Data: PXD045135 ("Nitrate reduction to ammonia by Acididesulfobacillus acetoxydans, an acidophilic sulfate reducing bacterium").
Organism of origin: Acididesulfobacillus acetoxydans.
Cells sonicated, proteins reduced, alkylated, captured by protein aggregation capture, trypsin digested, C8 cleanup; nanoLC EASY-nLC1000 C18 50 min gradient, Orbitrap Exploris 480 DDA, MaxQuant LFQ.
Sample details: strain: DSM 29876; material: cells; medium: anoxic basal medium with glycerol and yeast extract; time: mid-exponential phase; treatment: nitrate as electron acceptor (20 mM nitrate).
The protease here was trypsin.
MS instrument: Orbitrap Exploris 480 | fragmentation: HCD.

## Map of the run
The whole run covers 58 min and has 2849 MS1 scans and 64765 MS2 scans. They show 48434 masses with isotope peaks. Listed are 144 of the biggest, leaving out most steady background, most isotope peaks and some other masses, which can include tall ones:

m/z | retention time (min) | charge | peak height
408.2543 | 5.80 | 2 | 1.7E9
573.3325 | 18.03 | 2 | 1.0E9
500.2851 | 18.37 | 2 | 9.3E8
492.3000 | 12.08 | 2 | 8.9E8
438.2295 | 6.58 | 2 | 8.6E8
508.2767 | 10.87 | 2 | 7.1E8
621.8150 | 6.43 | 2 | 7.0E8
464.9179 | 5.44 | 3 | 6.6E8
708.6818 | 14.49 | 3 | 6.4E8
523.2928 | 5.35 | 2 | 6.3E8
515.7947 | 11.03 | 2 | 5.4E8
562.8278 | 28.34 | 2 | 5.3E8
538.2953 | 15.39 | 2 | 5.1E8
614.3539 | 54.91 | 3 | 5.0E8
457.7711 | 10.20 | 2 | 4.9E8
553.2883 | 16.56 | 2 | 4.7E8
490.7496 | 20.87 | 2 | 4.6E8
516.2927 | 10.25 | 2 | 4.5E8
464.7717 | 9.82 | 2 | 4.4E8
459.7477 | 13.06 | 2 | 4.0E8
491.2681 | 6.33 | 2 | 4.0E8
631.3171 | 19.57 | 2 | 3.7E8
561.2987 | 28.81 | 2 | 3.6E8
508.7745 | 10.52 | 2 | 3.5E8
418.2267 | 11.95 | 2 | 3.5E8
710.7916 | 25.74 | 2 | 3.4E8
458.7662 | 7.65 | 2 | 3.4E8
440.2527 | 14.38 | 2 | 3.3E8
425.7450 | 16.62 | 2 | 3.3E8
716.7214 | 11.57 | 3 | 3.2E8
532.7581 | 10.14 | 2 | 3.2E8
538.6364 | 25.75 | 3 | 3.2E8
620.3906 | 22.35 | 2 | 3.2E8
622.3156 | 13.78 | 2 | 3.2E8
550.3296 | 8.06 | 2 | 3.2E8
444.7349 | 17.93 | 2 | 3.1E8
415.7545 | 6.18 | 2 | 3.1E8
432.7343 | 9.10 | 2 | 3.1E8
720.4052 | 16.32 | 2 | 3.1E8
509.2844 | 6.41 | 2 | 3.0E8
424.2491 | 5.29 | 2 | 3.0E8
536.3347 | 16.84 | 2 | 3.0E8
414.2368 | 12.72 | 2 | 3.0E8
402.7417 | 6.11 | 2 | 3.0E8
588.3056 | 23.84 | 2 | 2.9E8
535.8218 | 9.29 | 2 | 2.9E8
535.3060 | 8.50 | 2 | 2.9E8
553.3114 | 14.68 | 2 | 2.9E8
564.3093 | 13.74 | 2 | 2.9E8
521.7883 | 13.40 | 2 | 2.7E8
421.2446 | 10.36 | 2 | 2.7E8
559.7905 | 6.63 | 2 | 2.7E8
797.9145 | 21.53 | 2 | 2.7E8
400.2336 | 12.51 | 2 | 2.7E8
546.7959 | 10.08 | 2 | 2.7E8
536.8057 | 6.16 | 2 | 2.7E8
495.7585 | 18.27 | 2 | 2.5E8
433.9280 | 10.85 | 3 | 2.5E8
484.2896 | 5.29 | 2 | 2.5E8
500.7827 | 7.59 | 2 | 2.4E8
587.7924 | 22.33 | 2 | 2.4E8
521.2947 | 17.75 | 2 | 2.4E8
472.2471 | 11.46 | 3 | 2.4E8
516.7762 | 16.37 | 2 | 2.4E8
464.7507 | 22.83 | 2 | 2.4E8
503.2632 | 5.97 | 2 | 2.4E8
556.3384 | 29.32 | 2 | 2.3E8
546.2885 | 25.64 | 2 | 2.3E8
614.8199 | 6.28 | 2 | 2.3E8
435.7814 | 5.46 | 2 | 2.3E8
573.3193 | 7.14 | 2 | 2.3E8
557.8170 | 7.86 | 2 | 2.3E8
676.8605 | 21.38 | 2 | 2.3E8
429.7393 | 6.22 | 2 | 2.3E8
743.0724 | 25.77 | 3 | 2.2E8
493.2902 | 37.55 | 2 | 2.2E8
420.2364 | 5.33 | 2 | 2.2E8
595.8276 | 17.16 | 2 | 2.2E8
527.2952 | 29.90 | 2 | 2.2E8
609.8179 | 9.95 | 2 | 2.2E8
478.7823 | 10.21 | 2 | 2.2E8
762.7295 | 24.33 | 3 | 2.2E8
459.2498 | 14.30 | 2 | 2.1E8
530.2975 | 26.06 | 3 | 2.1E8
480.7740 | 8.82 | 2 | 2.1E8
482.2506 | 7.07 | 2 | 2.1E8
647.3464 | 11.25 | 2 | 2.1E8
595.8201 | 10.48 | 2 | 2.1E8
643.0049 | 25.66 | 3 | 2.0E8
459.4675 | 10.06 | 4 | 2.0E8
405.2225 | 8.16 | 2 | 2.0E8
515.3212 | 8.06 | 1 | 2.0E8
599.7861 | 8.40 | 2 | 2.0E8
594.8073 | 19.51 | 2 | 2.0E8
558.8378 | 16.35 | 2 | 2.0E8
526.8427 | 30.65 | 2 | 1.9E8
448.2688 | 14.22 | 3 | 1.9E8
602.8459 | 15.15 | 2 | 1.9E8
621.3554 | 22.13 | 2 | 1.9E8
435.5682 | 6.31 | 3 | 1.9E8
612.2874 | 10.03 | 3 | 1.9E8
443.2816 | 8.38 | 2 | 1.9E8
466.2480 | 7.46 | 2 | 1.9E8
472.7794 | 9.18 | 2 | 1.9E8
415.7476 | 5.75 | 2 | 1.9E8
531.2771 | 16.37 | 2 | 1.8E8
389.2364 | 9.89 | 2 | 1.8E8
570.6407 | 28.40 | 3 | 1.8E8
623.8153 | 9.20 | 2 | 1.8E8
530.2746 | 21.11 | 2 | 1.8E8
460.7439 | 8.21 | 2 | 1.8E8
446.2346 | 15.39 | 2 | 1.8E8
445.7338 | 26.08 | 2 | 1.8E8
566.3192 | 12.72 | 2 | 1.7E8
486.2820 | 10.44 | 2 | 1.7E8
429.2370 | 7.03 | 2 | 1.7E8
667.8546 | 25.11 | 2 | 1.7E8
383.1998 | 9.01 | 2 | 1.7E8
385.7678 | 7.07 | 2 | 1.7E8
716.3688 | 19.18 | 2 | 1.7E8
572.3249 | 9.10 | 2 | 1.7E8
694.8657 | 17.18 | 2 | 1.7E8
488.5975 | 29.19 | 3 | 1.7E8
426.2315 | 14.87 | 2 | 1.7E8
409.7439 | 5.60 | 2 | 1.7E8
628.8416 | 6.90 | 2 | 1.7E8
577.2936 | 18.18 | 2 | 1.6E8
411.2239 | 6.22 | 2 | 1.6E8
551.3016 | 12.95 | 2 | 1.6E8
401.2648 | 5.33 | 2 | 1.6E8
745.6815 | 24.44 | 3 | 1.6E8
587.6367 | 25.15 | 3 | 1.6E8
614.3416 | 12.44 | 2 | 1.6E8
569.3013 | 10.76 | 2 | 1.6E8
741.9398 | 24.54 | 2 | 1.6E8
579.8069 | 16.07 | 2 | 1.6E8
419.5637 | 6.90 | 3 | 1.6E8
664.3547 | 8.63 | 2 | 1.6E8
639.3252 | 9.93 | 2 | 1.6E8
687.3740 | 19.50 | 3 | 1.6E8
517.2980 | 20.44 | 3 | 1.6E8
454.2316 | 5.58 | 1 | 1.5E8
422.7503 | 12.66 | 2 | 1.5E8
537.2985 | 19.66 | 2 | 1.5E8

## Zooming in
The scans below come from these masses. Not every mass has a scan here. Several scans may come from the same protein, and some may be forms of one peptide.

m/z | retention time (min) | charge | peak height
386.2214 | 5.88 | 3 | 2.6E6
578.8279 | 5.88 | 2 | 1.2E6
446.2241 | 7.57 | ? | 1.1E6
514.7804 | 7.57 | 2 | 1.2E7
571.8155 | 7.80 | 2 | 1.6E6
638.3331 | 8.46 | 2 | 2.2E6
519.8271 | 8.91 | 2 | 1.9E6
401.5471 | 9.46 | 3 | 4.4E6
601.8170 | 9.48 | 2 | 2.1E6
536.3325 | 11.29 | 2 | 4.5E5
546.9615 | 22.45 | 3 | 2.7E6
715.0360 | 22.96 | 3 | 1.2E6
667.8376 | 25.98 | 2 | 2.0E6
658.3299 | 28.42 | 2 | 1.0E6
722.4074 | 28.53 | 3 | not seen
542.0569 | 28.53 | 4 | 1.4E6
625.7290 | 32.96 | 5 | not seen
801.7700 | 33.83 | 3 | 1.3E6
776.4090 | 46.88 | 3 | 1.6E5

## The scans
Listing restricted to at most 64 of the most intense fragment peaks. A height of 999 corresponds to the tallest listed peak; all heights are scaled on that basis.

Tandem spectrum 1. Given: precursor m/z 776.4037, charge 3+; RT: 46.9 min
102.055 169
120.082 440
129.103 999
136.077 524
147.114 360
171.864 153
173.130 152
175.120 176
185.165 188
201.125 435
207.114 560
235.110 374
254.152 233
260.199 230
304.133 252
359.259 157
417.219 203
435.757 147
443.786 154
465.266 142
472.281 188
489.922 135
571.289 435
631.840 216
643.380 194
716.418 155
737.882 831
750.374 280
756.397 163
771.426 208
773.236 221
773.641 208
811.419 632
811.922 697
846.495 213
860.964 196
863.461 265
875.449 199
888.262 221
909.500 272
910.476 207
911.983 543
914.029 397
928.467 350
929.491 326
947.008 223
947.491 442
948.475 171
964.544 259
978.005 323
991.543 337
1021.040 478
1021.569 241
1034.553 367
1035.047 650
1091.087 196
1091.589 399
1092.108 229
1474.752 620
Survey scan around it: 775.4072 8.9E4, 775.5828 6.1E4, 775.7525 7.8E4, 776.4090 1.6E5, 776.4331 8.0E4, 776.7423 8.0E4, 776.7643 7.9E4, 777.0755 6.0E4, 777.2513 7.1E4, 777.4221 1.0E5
Peak labels:
y13(2+) 737.88
y14(2+) 13C 811.92
y14(2+) 811.42
y13 1474.75
a2 207.11
imm. Y 136.08
imm. F 120.08
b2 235.11
y8 991.54
y6 750.37
y7 863.46
b3-H2O 304.13
y17(2+) 947.01
y11(2+) 631.84
b4-H2O 417.22
y15(2+) 860.96
y1 175.12
imm. E 102.06
Likeliest peptide: YASLATVFPDAAEKLFEVAER 99%

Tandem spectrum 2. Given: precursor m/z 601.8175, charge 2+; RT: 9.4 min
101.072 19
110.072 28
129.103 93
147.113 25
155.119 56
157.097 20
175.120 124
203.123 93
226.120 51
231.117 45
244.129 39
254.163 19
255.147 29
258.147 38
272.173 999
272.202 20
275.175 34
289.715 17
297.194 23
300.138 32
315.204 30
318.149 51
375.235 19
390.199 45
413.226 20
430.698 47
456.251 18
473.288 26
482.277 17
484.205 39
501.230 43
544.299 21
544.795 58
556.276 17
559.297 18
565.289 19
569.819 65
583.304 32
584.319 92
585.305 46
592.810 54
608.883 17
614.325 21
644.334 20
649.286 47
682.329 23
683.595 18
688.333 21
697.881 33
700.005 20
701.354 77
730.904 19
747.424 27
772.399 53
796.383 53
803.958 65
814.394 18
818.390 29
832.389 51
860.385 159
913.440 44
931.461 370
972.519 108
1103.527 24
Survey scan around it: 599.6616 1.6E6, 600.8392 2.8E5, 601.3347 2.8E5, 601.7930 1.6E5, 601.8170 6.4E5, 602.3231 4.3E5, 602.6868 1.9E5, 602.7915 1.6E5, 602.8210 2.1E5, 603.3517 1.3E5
Peak labels:
y2 272.17
b8 931.46
y1 175.12
y8 972.52
a2 203.12
prec-H2O(2+) 592.81
y6 772.40
b3 318.15
b2 231.12
b8-H2O 913.44
internal-QEKD 501.23
internal-KD 244.13
internal-EK 258.15
b3-H2O 300.14
y2-NH3 255.15
b6 688.33
b4-H2O 413.23
y5 644.33
imm. Q 101.07
y2-H2O 254.16
b5 559.30
Likeliest peptide: VMSIQEKDPR 99%

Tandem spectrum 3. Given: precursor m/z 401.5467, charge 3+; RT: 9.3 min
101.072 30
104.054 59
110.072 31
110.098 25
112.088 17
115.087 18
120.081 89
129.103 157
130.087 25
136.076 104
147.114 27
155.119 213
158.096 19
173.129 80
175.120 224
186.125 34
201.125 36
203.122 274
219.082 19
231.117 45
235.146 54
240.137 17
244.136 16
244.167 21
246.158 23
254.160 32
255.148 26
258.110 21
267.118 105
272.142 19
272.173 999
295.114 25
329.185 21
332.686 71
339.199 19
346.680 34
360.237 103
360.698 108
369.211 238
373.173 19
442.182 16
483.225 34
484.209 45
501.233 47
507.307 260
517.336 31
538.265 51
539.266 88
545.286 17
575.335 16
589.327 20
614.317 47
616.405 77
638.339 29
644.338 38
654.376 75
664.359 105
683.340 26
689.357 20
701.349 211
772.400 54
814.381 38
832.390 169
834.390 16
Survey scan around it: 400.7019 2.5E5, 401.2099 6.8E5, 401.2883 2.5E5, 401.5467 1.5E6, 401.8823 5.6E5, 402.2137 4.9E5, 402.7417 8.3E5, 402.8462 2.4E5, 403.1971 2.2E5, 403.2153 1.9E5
The same neutral mass as scan 2, in a different charge state and at about the same time. Shared peaks include that scan's b2, y1, y2, y5 and y6.
Peak labels:
y2 272.17
a2 203.12
y1 175.12
imm. M 104.05
y6 772.40
internal-QEKD 501.23
b2 231.12
y5 644.34
imm. Q 101.07
y2-NH3 255.15
internal-SIQ 329.19
internal-EKD 373.17
y1-NH3 158.10
imm. R-NH3 112.09
Likeliest peptide: VMSIQEKDPR 99%

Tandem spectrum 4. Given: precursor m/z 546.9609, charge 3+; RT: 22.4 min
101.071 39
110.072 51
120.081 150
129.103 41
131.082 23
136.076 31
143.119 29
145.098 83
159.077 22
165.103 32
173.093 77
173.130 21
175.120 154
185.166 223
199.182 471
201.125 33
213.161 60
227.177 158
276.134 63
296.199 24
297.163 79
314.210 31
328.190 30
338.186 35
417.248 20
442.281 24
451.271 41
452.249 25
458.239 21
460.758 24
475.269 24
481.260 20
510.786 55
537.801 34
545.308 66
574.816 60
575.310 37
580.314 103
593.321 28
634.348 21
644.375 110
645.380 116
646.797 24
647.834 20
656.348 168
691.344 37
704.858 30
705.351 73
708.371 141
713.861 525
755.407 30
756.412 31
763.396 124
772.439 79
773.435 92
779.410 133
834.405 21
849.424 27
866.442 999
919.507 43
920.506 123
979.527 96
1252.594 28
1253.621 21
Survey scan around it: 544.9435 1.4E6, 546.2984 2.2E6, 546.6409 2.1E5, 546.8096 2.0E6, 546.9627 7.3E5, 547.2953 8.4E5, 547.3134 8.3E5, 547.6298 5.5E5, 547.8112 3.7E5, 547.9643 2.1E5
Peak labels:
y11(2+) 713.86
a2 185.17
y10(2+) 656.35
y1 175.12
imm. F 120.08
y12(2+) 763.40
y4(2+) 297.16
y11-NH3(2+) 705.35
y9(2+) 574.82
b2 213.16
y8(2+) 510.79
imm. Q 101.07
y4-H2O 575.31
imm. Y 136.08
b3 328.19
y11-H2O(2+) 704.86
y4 593.32
y7(2+) 475.27
y10-NH3(2+) 647.83
Likeliest peptide: LVDYQALKDFRDR 99%
Probable co-eluting peptide: LLSAQELYR (2+, m/z 546.81): b2 227.18, b3 314.21, y2 338.19, y3 451.27, y4 580.31, y5 708.37, y6 779.41, y7 866.44, y8 979.53

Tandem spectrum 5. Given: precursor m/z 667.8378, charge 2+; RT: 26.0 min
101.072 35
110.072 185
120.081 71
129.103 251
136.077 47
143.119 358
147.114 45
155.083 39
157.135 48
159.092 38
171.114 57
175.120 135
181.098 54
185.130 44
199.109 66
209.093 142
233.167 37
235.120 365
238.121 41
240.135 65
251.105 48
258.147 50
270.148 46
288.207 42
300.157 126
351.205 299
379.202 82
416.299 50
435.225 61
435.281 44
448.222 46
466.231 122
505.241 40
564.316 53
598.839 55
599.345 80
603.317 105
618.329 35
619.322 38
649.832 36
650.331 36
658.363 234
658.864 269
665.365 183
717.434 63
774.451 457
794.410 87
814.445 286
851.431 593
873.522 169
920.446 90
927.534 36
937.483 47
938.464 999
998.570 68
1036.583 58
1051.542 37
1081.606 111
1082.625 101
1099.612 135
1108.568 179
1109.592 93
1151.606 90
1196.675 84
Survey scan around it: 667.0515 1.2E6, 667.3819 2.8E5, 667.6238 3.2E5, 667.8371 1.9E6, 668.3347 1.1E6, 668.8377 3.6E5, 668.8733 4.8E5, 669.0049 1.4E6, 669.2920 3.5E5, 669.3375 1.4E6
Peak labels:
y8 938.46
y7 851.43
y5 665.37
y10 1108.57
b2-H2O 209.09
y1 175.12
b5-H2O 466.23
y11(2+) 603.32
y8-H2O 920.45
y6 794.41
b4-H2O 379.20
imm. F 120.08
a2 199.11
internal-GLS-H2O 240.14
y4 564.32
internal-GLS 258.15
y2 288.21
y9 1051.54
Likeliest peptide: EPGLSGETEFLR 99%
Probable co-eluting peptide: LADYVGSTAGLIR (2+, m/z 668.37): b2 185.13, b3 300.16, y7 717.43, y8 774.45, y9 873.52, y10 1036.58, y11 1151.61

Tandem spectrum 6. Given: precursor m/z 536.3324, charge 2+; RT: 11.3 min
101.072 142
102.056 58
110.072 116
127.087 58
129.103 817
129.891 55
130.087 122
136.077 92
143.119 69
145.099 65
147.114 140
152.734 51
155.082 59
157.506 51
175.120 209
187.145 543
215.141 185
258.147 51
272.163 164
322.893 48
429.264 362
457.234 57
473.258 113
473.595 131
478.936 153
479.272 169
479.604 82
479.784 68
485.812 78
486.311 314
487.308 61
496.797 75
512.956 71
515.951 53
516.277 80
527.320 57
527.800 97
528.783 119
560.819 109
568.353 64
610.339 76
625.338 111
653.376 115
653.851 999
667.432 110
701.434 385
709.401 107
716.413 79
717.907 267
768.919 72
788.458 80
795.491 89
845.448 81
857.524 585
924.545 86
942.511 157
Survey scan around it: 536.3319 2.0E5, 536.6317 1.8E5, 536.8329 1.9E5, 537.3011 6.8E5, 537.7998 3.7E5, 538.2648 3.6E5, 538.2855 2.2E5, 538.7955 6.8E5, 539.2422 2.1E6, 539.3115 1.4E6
Peak labels:
y8 857.52
a2 187.15
y6 701.43
y8(2+) 429.26
y4 486.31
y1 175.12
b2 215.14
b3 272.16
y9(2+) 485.81
b6-H2O 568.35
prec-H2O(2+) 527.32
Likeliest peptide: TLGVSKPTLR 99%

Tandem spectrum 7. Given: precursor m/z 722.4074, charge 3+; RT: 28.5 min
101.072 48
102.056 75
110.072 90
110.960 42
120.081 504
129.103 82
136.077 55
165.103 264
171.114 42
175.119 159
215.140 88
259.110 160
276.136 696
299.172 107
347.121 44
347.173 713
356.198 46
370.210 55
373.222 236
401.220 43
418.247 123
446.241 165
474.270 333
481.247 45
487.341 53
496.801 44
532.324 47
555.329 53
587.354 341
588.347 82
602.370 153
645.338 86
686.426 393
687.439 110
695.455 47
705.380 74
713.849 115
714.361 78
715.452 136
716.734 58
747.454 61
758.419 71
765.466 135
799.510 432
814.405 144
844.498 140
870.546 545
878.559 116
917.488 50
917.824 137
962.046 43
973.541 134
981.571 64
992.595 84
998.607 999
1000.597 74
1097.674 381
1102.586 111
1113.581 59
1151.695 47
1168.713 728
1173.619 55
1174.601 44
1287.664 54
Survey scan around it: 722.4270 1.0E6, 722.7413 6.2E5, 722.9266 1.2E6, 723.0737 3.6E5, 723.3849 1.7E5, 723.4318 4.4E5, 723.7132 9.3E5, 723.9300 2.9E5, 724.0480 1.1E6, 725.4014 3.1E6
Peak labels:
y1 175.12
y5 602.37
y7 844.50
y6 715.45
b7 765.47
y8 973.54
b8 878.56
y9 1102.59
a2 215.14
b9 992.60
a1 102.06
b7-H2O 747.45
prec-NH3(3+) 716.73
y10 1173.62
y11 1287.66
b5 555.33
y4 487.34
b10(2+) 532.32
b9(2+) 496.80
y17(2+) 962.05
Likeliest peptide: EIGRVPLLNAEEEIDLAKR 99%
Probable co-eluting peptide: FQAVQALVLTPTR (2+, m/z 722.42): b2 276.14, b3 347.17, y3 373.22, b4 446.24, y4 474.27, y5 587.35, b6 645.34, y6 686.43, y7 799.51, y8 870.55, y9 998.61, y10 1097.67, y11 1168.71

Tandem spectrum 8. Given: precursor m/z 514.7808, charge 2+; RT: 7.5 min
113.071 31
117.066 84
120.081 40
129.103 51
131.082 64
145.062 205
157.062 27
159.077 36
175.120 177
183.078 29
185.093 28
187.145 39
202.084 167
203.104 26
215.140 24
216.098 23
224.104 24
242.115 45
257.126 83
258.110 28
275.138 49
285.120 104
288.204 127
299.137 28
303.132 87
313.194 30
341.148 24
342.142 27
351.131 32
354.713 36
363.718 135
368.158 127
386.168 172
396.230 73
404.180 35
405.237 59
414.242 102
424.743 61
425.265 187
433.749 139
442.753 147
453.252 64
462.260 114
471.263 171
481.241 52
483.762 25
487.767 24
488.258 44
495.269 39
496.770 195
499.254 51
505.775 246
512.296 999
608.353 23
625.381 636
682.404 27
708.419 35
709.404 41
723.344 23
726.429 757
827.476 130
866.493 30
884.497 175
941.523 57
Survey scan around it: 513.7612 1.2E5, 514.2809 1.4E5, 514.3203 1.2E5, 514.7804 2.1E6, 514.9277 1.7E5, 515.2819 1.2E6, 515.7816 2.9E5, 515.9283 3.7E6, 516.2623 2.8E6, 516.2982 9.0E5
Peak labels:
y4 512.30
y6 726.43
y5 625.38
prec-H2O(2+) 505.78
b2 145.06
y3 425.27
y1 175.12
y8 884.50
b5-H2O 386.17
y9(2+) 471.26
b3 202.08
y8(2+) 442.75
y8-H2O(2+) 433.75
y6(2+) 363.72
y7 827.48
y2 288.20
y9-H2O(2+) 462.26
b4-H2O 285.12
y7(2+) 414.24
b4 303.13
a2 117.07
internal-GT-CO 131.08
y7-H2O(2+) 405.24
y9 941.52
b6-H2O 499.25
a4 275.14
y6-NH3 709.40
y4-NH3 495.27
internal-TI-CO 187.15
internal-GT 159.08
y6-H2O(2+) 354.71
b5 404.18
y6-H2O 708.42
y5(2+) 313.19
y8-H2O 866.49
internal-TT-H2O 185.09
internal-TT 203.10
internal-TI 215.14
internal-GGT 216.10
y5-NH3 608.35
b8-H2O 723.34
Likeliest peptide: SGGTTISHLR 99%

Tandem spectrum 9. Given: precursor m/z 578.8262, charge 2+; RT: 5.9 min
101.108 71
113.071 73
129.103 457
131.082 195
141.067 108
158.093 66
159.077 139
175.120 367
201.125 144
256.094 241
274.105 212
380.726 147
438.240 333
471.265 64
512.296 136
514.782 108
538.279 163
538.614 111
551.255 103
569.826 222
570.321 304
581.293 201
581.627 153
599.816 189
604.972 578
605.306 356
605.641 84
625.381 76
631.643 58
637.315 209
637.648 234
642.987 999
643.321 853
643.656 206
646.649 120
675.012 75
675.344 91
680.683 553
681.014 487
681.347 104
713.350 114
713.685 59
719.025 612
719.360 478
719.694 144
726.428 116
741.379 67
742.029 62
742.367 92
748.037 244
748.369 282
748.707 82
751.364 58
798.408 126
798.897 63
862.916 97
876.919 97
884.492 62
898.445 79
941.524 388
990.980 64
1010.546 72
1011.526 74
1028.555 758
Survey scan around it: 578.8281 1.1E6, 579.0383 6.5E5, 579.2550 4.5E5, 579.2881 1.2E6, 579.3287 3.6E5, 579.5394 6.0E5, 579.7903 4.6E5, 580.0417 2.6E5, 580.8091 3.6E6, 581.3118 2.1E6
Relative to scan 8, this peptide measures about 128.09 Da heavier. The peaks in common include scan 8's y1, y4, y5, y6, y8, y9 and y9(2+).
Peak labels:
y10 1028.56
y9 941.52
y1 175.12
prec-NH3(2+) 570.32
prec-H2O(2+) 569.83
y4 512.30
y6 726.43
y10(2+) 514.78
y5 625.38
y10-NH3 1011.53
y10-H2O 1010.55
a1 101.11
y1-NH3 158.09
y9(2+) 471.27
y8 884.49
Likeliest peptide: KSGGTTISHLR 99%

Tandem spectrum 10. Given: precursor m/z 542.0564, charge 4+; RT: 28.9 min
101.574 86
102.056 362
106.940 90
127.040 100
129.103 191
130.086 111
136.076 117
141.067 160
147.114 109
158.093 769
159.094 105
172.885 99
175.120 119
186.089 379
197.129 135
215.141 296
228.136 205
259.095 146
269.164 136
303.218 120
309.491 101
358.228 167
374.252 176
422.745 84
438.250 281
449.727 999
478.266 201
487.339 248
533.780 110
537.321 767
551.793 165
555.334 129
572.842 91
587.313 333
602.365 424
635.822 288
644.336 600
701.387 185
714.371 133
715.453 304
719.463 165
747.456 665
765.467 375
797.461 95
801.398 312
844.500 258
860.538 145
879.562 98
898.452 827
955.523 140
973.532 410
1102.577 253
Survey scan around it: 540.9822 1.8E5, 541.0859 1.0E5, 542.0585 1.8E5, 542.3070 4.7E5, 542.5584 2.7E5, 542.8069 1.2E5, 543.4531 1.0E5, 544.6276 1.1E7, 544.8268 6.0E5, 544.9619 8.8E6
Same neutral mass as scan 7, at another charge and at about the same time. Recurring here: that scan's b7, y1, y4, y5, y6, y7, y8 and y9.
Peak labels:
y1-NH3 158.09
b5-H2O 537.32
b7-H2O 747.46
y11(2+) 644.34
y5 602.37
y8 973.53
internal-NA 186.09
b7 765.47
a1 102.06
y10(2+) 587.31
y6 715.45
a2 215.14
y11-NH3(2+) 635.82
b4-H2O 438.25
y7 844.50
y9 1102.58
y4 487.34
internal-LN 228.14
y8-H2O(2+) 478.27
y3 374.25
y6(2+) 358.23
y9(2+) 551.79
internal-EE 259.10
b8-H2O 860.54
y8-H2O 955.52
b5-H2O(2+) 269.16
internal-VP 197.13
b5 555.33
y2 303.22
y1 175.12
y7(2+) 422.75
Likeliest peptide: EIGRVPLLNAEEEIDLAKR 99%

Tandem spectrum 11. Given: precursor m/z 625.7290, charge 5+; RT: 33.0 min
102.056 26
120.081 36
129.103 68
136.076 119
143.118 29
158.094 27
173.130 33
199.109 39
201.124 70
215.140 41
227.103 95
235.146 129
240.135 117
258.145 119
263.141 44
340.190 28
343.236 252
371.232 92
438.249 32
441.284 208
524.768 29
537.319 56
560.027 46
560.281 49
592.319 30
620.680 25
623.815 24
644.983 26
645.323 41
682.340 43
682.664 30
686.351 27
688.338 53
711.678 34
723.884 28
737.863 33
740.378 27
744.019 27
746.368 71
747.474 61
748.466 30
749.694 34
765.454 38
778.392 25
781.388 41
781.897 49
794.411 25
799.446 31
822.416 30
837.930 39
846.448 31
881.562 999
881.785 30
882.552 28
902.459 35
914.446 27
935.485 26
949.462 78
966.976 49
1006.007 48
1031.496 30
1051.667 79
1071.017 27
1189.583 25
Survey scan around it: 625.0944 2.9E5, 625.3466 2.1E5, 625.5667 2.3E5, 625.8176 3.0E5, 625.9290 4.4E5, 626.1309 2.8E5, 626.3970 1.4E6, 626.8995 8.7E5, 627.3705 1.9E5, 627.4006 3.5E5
Against scan 10, the neutral mass is about 959.41 Da heavier. Moved by the same mass, divided by the ion's charge: scan 10's y6(2+) to 837.93 (y15(2+) here), y7(2+) to 902.46 (y16(2+) here), y9(2+) to 1031.50 (y18(2+) here).
Peak labels:
y2-NH3 201.12
y1-H2O 129.10
b5-H2O 537.32
y14(2+) 13C 781.90
y17(2+) 966.98
y17(3+) 13C 645.32
y14(2+) 781.39
a2 215.14
y15(2+) 837.93
y16(2+) 902.46
y20(3+) 749.69
y19(3+) 711.68
b4-H2O 438.25
y18(2+) 1031.50
y17(3+) 644.98
a1 102.06
Likeliest peptide: EIGRVPLLNAEEEIDLAKRMEAGEENAK 90%
Probable co-eluting peptide: VTGIPLVNLAVR (2+, m/z 626.40): b3 258.15, b4 371.23, y8 881.56, y10 1051.67

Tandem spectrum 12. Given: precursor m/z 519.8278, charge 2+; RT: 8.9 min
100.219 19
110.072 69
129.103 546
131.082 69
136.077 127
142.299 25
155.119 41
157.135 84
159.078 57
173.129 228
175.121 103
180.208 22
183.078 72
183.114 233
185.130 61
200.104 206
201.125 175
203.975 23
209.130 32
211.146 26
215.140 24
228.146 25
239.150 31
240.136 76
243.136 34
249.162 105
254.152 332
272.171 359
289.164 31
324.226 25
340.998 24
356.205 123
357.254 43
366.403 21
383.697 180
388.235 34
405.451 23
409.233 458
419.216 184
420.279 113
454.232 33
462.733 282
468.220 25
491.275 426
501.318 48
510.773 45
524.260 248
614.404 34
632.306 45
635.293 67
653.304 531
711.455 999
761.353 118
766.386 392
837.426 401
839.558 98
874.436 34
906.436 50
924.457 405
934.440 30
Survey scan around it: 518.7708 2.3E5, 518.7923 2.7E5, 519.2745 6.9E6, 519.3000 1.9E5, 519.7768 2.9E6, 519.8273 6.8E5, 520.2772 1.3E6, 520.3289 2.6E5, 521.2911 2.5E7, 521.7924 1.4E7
Peak labels:
y7 711.46
b2 200.10
y8(2+) 420.28
y1 175.12
y8 839.56
b2-NH3 183.08
y5 501.32
y4 388.24
y6 614.40
y3 289.16
Likeliest peptide: AQKPLIVGGR 99%
Probable co-eluting peptide: LSALEDHPR (2+, m/z 519.27): b2 201.13, y2 272.17, y3 409.23, y4 524.26, y5 653.30, y6 766.39, y7 837.43, y8 924.46

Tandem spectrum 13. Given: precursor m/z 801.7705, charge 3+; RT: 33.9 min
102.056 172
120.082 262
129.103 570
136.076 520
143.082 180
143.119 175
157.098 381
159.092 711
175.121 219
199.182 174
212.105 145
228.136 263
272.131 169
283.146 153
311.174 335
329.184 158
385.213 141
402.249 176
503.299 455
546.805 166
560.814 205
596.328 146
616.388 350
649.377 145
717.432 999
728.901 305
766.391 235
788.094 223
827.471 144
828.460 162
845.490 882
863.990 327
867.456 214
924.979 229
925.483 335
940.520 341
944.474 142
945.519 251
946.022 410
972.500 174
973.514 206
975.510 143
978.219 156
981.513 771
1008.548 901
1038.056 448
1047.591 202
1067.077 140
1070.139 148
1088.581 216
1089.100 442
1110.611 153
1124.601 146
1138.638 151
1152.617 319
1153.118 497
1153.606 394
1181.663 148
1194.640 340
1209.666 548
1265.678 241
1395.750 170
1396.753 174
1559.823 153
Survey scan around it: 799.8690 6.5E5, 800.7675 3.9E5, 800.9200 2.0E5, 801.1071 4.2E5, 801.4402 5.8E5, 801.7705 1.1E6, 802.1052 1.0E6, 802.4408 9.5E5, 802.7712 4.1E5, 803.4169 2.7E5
Peak labels:
y6 717.43
y8 1008.55
y7 845.49
y16(2+) 981.51
imm. W 159.09
a2 129.10
b12 1209.67
imm. Y 136.08
y20(2+) 13C 1153.12
y4 503.30
y17(2+) 1038.06
b2 157.10
y5 616.39
b9 940.52
y9 1194.64
b4-H2O 311.17
y15(2+) 13C 925.48
y20(2+) 1152.62
b3 228.14
y10 1265.68
y15(2+) 924.98
y1 175.12
y18(2+) 1088.58
y14(2+) 867.46
b11-H2O(2+) 560.81
y3 402.25
y16-H2O(2+) 972.50
b13 13C 1396.75
b13 1395.75
y2-NH3 272.13
y7-NH3 828.46
b4 329.18
y13-H2O 1559.82
b11 1138.64
b12-H2O(2+) 596.33
internal-NP 212.11
y7-H2O 827.47
Likeliest peptide: VGATIIDRNPTAWYQTLTLNR 99%

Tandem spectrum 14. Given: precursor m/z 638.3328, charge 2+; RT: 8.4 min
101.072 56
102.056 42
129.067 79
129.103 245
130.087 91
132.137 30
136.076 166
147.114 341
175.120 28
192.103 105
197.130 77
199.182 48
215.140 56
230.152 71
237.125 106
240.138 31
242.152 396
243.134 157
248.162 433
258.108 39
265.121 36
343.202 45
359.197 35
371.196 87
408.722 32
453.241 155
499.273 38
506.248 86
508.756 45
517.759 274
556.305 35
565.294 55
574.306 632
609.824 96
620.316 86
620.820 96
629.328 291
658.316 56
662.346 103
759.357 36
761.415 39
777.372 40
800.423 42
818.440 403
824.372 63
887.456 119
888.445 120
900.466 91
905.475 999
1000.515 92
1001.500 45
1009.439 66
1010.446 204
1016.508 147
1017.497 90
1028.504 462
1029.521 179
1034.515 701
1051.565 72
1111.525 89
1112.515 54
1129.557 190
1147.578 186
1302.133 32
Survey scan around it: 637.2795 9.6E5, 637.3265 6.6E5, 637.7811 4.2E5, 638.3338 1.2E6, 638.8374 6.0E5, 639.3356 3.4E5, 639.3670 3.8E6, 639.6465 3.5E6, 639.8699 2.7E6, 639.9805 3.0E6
Peak labels:
y8 905.48
y9 1034.52
y10(2+) 574.31
b10 1028.50
y2 248.16
y7 818.44
b3 242.15
y1 147.11
prec-H2O(2+) 629.33
y9(2+) 517.76
y1-H2O 129.10
b11 1129.56
internal-LE 243.13
y8(2+) 453.24
y9-H2O 1016.51
y8-NH3 888.45
y8-H2O 887.46
y5 662.35
y11(2+) 609.82
a10 1000.52
y1-NH3 130.09
y9-NH3 1017.50
b4 371.20
y4 506.25
b2 129.07
y2-H2O 230.15
a2 101.07
internal-LE-CO 215.14
y10-H2O(2+) 565.29
a4 343.20
y9-H2O(2+) 508.76
y7-H2O 800.42
imm. E 102.06
y6 761.42
y3-H2O 359.20
Likeliest peptide: GALESGVREETK 99%

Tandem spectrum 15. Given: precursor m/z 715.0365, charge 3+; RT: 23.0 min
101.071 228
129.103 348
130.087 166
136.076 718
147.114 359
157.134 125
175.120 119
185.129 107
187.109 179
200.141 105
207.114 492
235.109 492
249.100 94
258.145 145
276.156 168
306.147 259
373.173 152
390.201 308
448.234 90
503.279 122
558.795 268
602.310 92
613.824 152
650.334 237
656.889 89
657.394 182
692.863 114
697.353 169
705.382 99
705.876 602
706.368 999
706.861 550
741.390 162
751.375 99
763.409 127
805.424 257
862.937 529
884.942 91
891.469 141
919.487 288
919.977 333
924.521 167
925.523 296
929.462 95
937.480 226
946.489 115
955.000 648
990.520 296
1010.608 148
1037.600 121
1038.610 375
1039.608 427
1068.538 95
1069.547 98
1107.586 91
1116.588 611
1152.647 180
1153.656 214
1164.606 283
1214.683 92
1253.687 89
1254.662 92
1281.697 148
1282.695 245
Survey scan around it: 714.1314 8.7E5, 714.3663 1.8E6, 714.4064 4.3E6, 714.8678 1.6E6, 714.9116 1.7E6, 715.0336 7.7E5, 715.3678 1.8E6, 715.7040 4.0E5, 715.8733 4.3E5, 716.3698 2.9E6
Peak labels:
imm. Y 136.08
y17(2+) 955.00
y15(2+) 862.94
b2 235.11
a2 207.11
y1 147.11
y1-H2O 129.10
y18(2+) 990.52
y16(2+) 919.49
b3 306.15
y14(2+) 805.42
imm. Q 101.07
y1-NH3 130.09
y13(2+) 741.39
y17-NH3(2+) 946.49
y2-H2O 200.14
b14-H2O(2+) 751.38
Likeliest peptide: YAALDQGEFRSPALDKYAK 90%

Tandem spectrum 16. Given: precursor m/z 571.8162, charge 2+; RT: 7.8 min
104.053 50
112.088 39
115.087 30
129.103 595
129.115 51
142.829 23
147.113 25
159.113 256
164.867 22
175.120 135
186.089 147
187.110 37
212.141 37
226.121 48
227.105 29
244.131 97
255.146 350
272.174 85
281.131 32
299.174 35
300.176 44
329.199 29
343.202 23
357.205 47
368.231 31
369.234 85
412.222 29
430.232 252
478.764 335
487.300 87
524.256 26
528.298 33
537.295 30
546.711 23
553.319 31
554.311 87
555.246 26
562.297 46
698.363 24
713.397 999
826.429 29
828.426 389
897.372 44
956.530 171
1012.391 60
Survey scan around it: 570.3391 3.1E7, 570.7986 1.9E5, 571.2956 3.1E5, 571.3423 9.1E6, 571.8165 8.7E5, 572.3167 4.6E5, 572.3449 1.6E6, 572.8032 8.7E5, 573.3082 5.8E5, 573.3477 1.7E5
Peak labels:
y6 713.40
y7 828.43
y8(2+) 478.76
a2 159.11
b4 430.23
y8 956.53
y1 175.12
internal-KD 244.13
y4 487.30
imm. R 129.12
y6(2+) 357.21
imm. R-NH3 112.09
b2 187.11
y9(2+) 528.30
internal-PE 227.11
b4-H2O 412.22
internal-VKD 343.20
Likeliest peptide: SVKDPEALQR 99%

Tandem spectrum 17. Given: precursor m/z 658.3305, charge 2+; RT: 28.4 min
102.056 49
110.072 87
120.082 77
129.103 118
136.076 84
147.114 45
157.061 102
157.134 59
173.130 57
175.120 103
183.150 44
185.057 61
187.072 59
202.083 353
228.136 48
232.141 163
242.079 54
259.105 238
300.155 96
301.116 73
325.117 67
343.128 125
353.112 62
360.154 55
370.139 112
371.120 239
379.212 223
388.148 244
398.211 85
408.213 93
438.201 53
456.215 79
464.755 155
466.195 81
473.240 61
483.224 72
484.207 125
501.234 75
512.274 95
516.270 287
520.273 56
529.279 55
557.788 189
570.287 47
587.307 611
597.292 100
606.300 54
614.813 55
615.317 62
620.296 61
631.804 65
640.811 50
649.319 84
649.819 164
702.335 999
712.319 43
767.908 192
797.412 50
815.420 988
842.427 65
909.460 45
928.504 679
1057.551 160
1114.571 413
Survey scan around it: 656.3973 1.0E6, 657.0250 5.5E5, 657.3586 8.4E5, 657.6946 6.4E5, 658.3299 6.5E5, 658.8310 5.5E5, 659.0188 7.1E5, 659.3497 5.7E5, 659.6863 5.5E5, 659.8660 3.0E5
Peak labels: none made
Likeliest peptide: unassigned

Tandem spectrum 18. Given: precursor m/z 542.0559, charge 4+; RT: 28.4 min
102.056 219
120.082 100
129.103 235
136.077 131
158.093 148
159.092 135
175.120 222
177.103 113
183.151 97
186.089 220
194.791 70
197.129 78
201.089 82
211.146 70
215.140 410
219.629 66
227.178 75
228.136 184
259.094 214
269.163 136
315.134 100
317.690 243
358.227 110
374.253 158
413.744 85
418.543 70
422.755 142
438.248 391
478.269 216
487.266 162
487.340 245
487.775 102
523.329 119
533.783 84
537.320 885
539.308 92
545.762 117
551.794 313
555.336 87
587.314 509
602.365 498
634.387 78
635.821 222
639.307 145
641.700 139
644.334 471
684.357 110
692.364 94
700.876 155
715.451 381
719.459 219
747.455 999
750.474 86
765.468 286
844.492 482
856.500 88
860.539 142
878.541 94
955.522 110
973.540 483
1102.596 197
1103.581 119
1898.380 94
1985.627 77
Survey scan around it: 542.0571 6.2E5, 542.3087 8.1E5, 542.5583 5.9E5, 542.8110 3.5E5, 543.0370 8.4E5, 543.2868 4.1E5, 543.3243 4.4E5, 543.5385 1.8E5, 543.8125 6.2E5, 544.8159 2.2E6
The same precursor as scan 10. Recurring here: that scan's y6(2+), y7, y7(2+), y8, y9, y9(2+), y10(2+) and y11(2+).
Peak labels:
b7-H2O 747.46
b5-H2O 537.32
y10(2+) 587.31
y5 602.37
y8 973.54
y7 844.49
y11(2+) 644.33
a2 215.14
b4-H2O 438.25
y6 715.45
y9(2+) 551.79
b7 765.47
y4 487.34
b6-H2O(2+) 317.69
y11-NH3(2+) 635.82
y1 175.12
internal-NA 186.09
a1 102.06
y8-H2O(2+) 478.27
internal-EE 259.09
y9 1102.60
internal-LN 228.14
y8(2+) 487.27
y3 374.25
y12(2+) 700.88
y1-NH3 158.09
y7(2+) 422.76
b8-H2O 860.54
y17(3+) 641.70
b5-H2O(2+) 269.16
y6(2+) 358.23
y8-H2O 955.52
internal-NAE 315.13
internal-PL-CO 183.15
y12-NH3(2+) 692.36
b8 878.54
b5 555.34
y7-H2O(2+) 413.74
internal-AE 201.09
internal-VP 197.13
internal-LL 227.18
internal-PL 211.15
b4-H2O(2+) 219.63
Likeliest peptide: EIGRVPLLNAEEEIDLAKR 99%

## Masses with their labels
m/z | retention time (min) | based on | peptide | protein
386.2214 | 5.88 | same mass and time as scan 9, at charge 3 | KSGGTTISHLR | Pyruvate:ferredoxin oxidoreductase (A0A8S0WWS8)
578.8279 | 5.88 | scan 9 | KSGGTTISHLR | Pyruvate:ferredoxin oxidoreductase (A0A8S0WWS8)
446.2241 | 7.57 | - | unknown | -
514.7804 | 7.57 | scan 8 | SGGTTISHLR | Pyruvate:ferredoxin oxidoreductase (A0A8S0WWS8)
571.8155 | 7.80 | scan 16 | SVKDPEALQR | 4Fe-4S ferredoxin-type, iron-sulphur binding domain protein (A0A8S0WVT0)
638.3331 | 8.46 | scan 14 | GALESGVREETK | Pyruvate:ferredoxin oxidoreductase (A0A8S0WWS8)
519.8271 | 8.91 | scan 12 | AQKPLIVGGR | Pyruvate:ferredoxin oxidoreductase (A0A8S0WWS8)
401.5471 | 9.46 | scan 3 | VMSIQEKDPR | sigA
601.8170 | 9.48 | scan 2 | VMSIQEKDPR | sigA
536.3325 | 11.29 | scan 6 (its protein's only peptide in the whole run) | TLGVSKPTLR | GntR bacterial regulatory protein HTH signature (A0A8S0W2V4) (rests on one peptide)
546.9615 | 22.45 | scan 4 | LVDYQALKDFRDR | Pyruvate:ferredoxin oxidoreductase (A0A8S0WWS8)
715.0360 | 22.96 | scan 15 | YAALDQGEFRSPALDKYAK | Cell shape-determining protein MreC (A0A8S0XUH8)
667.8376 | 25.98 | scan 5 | EPGLSGETEFLR | Pyruvate:ferredoxin oxidoreductase (A0A8S0WWS8)
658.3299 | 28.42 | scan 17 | unknown | -
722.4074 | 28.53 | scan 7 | EIGRVPLLNAEEEIDLAKR | sigA
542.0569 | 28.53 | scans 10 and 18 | EIGRVPLLNAEEEIDLAKR | sigA
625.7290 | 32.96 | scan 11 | EIGRVPLLNAEEEIDLAKRMEAGEENAK | sigA
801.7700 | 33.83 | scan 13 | VGATIIDRNPTAWYQTLTLNR | Cell shape-determining protein MreC (A0A8S0XUH8)
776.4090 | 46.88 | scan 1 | YASLATVFPDAAEKLFEVAER | Pyruvate:ferredoxin oxidoreductase (A0A8S0WWS8)

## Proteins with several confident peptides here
- Scans 1, 4, 5, 8, 9, 12 and 14: 7 peptides of Pyruvate:ferredoxin oxidoreductase (DEACI_1074, A0A8S0WWS8). These scans cover residues 194-206, 352-361, 458-468, 629-640, 898-909 and 1139-1159 of its 1179 residues.
- Scans 2, 3, 7, 10, 11 and 18: 3 peptides of RNA polymerase sigma factor SigA (sigA, A0A8S0Y4Z0). These scans cover residues 6-15 and 132-159 of its 395 residues.
- Scans 13 and 15: 2 peptides of Cell shape-determining protein MreC (DEACI_0059, A0A8S0XUH8). These scans cover residues 112-151 of its 296 residues.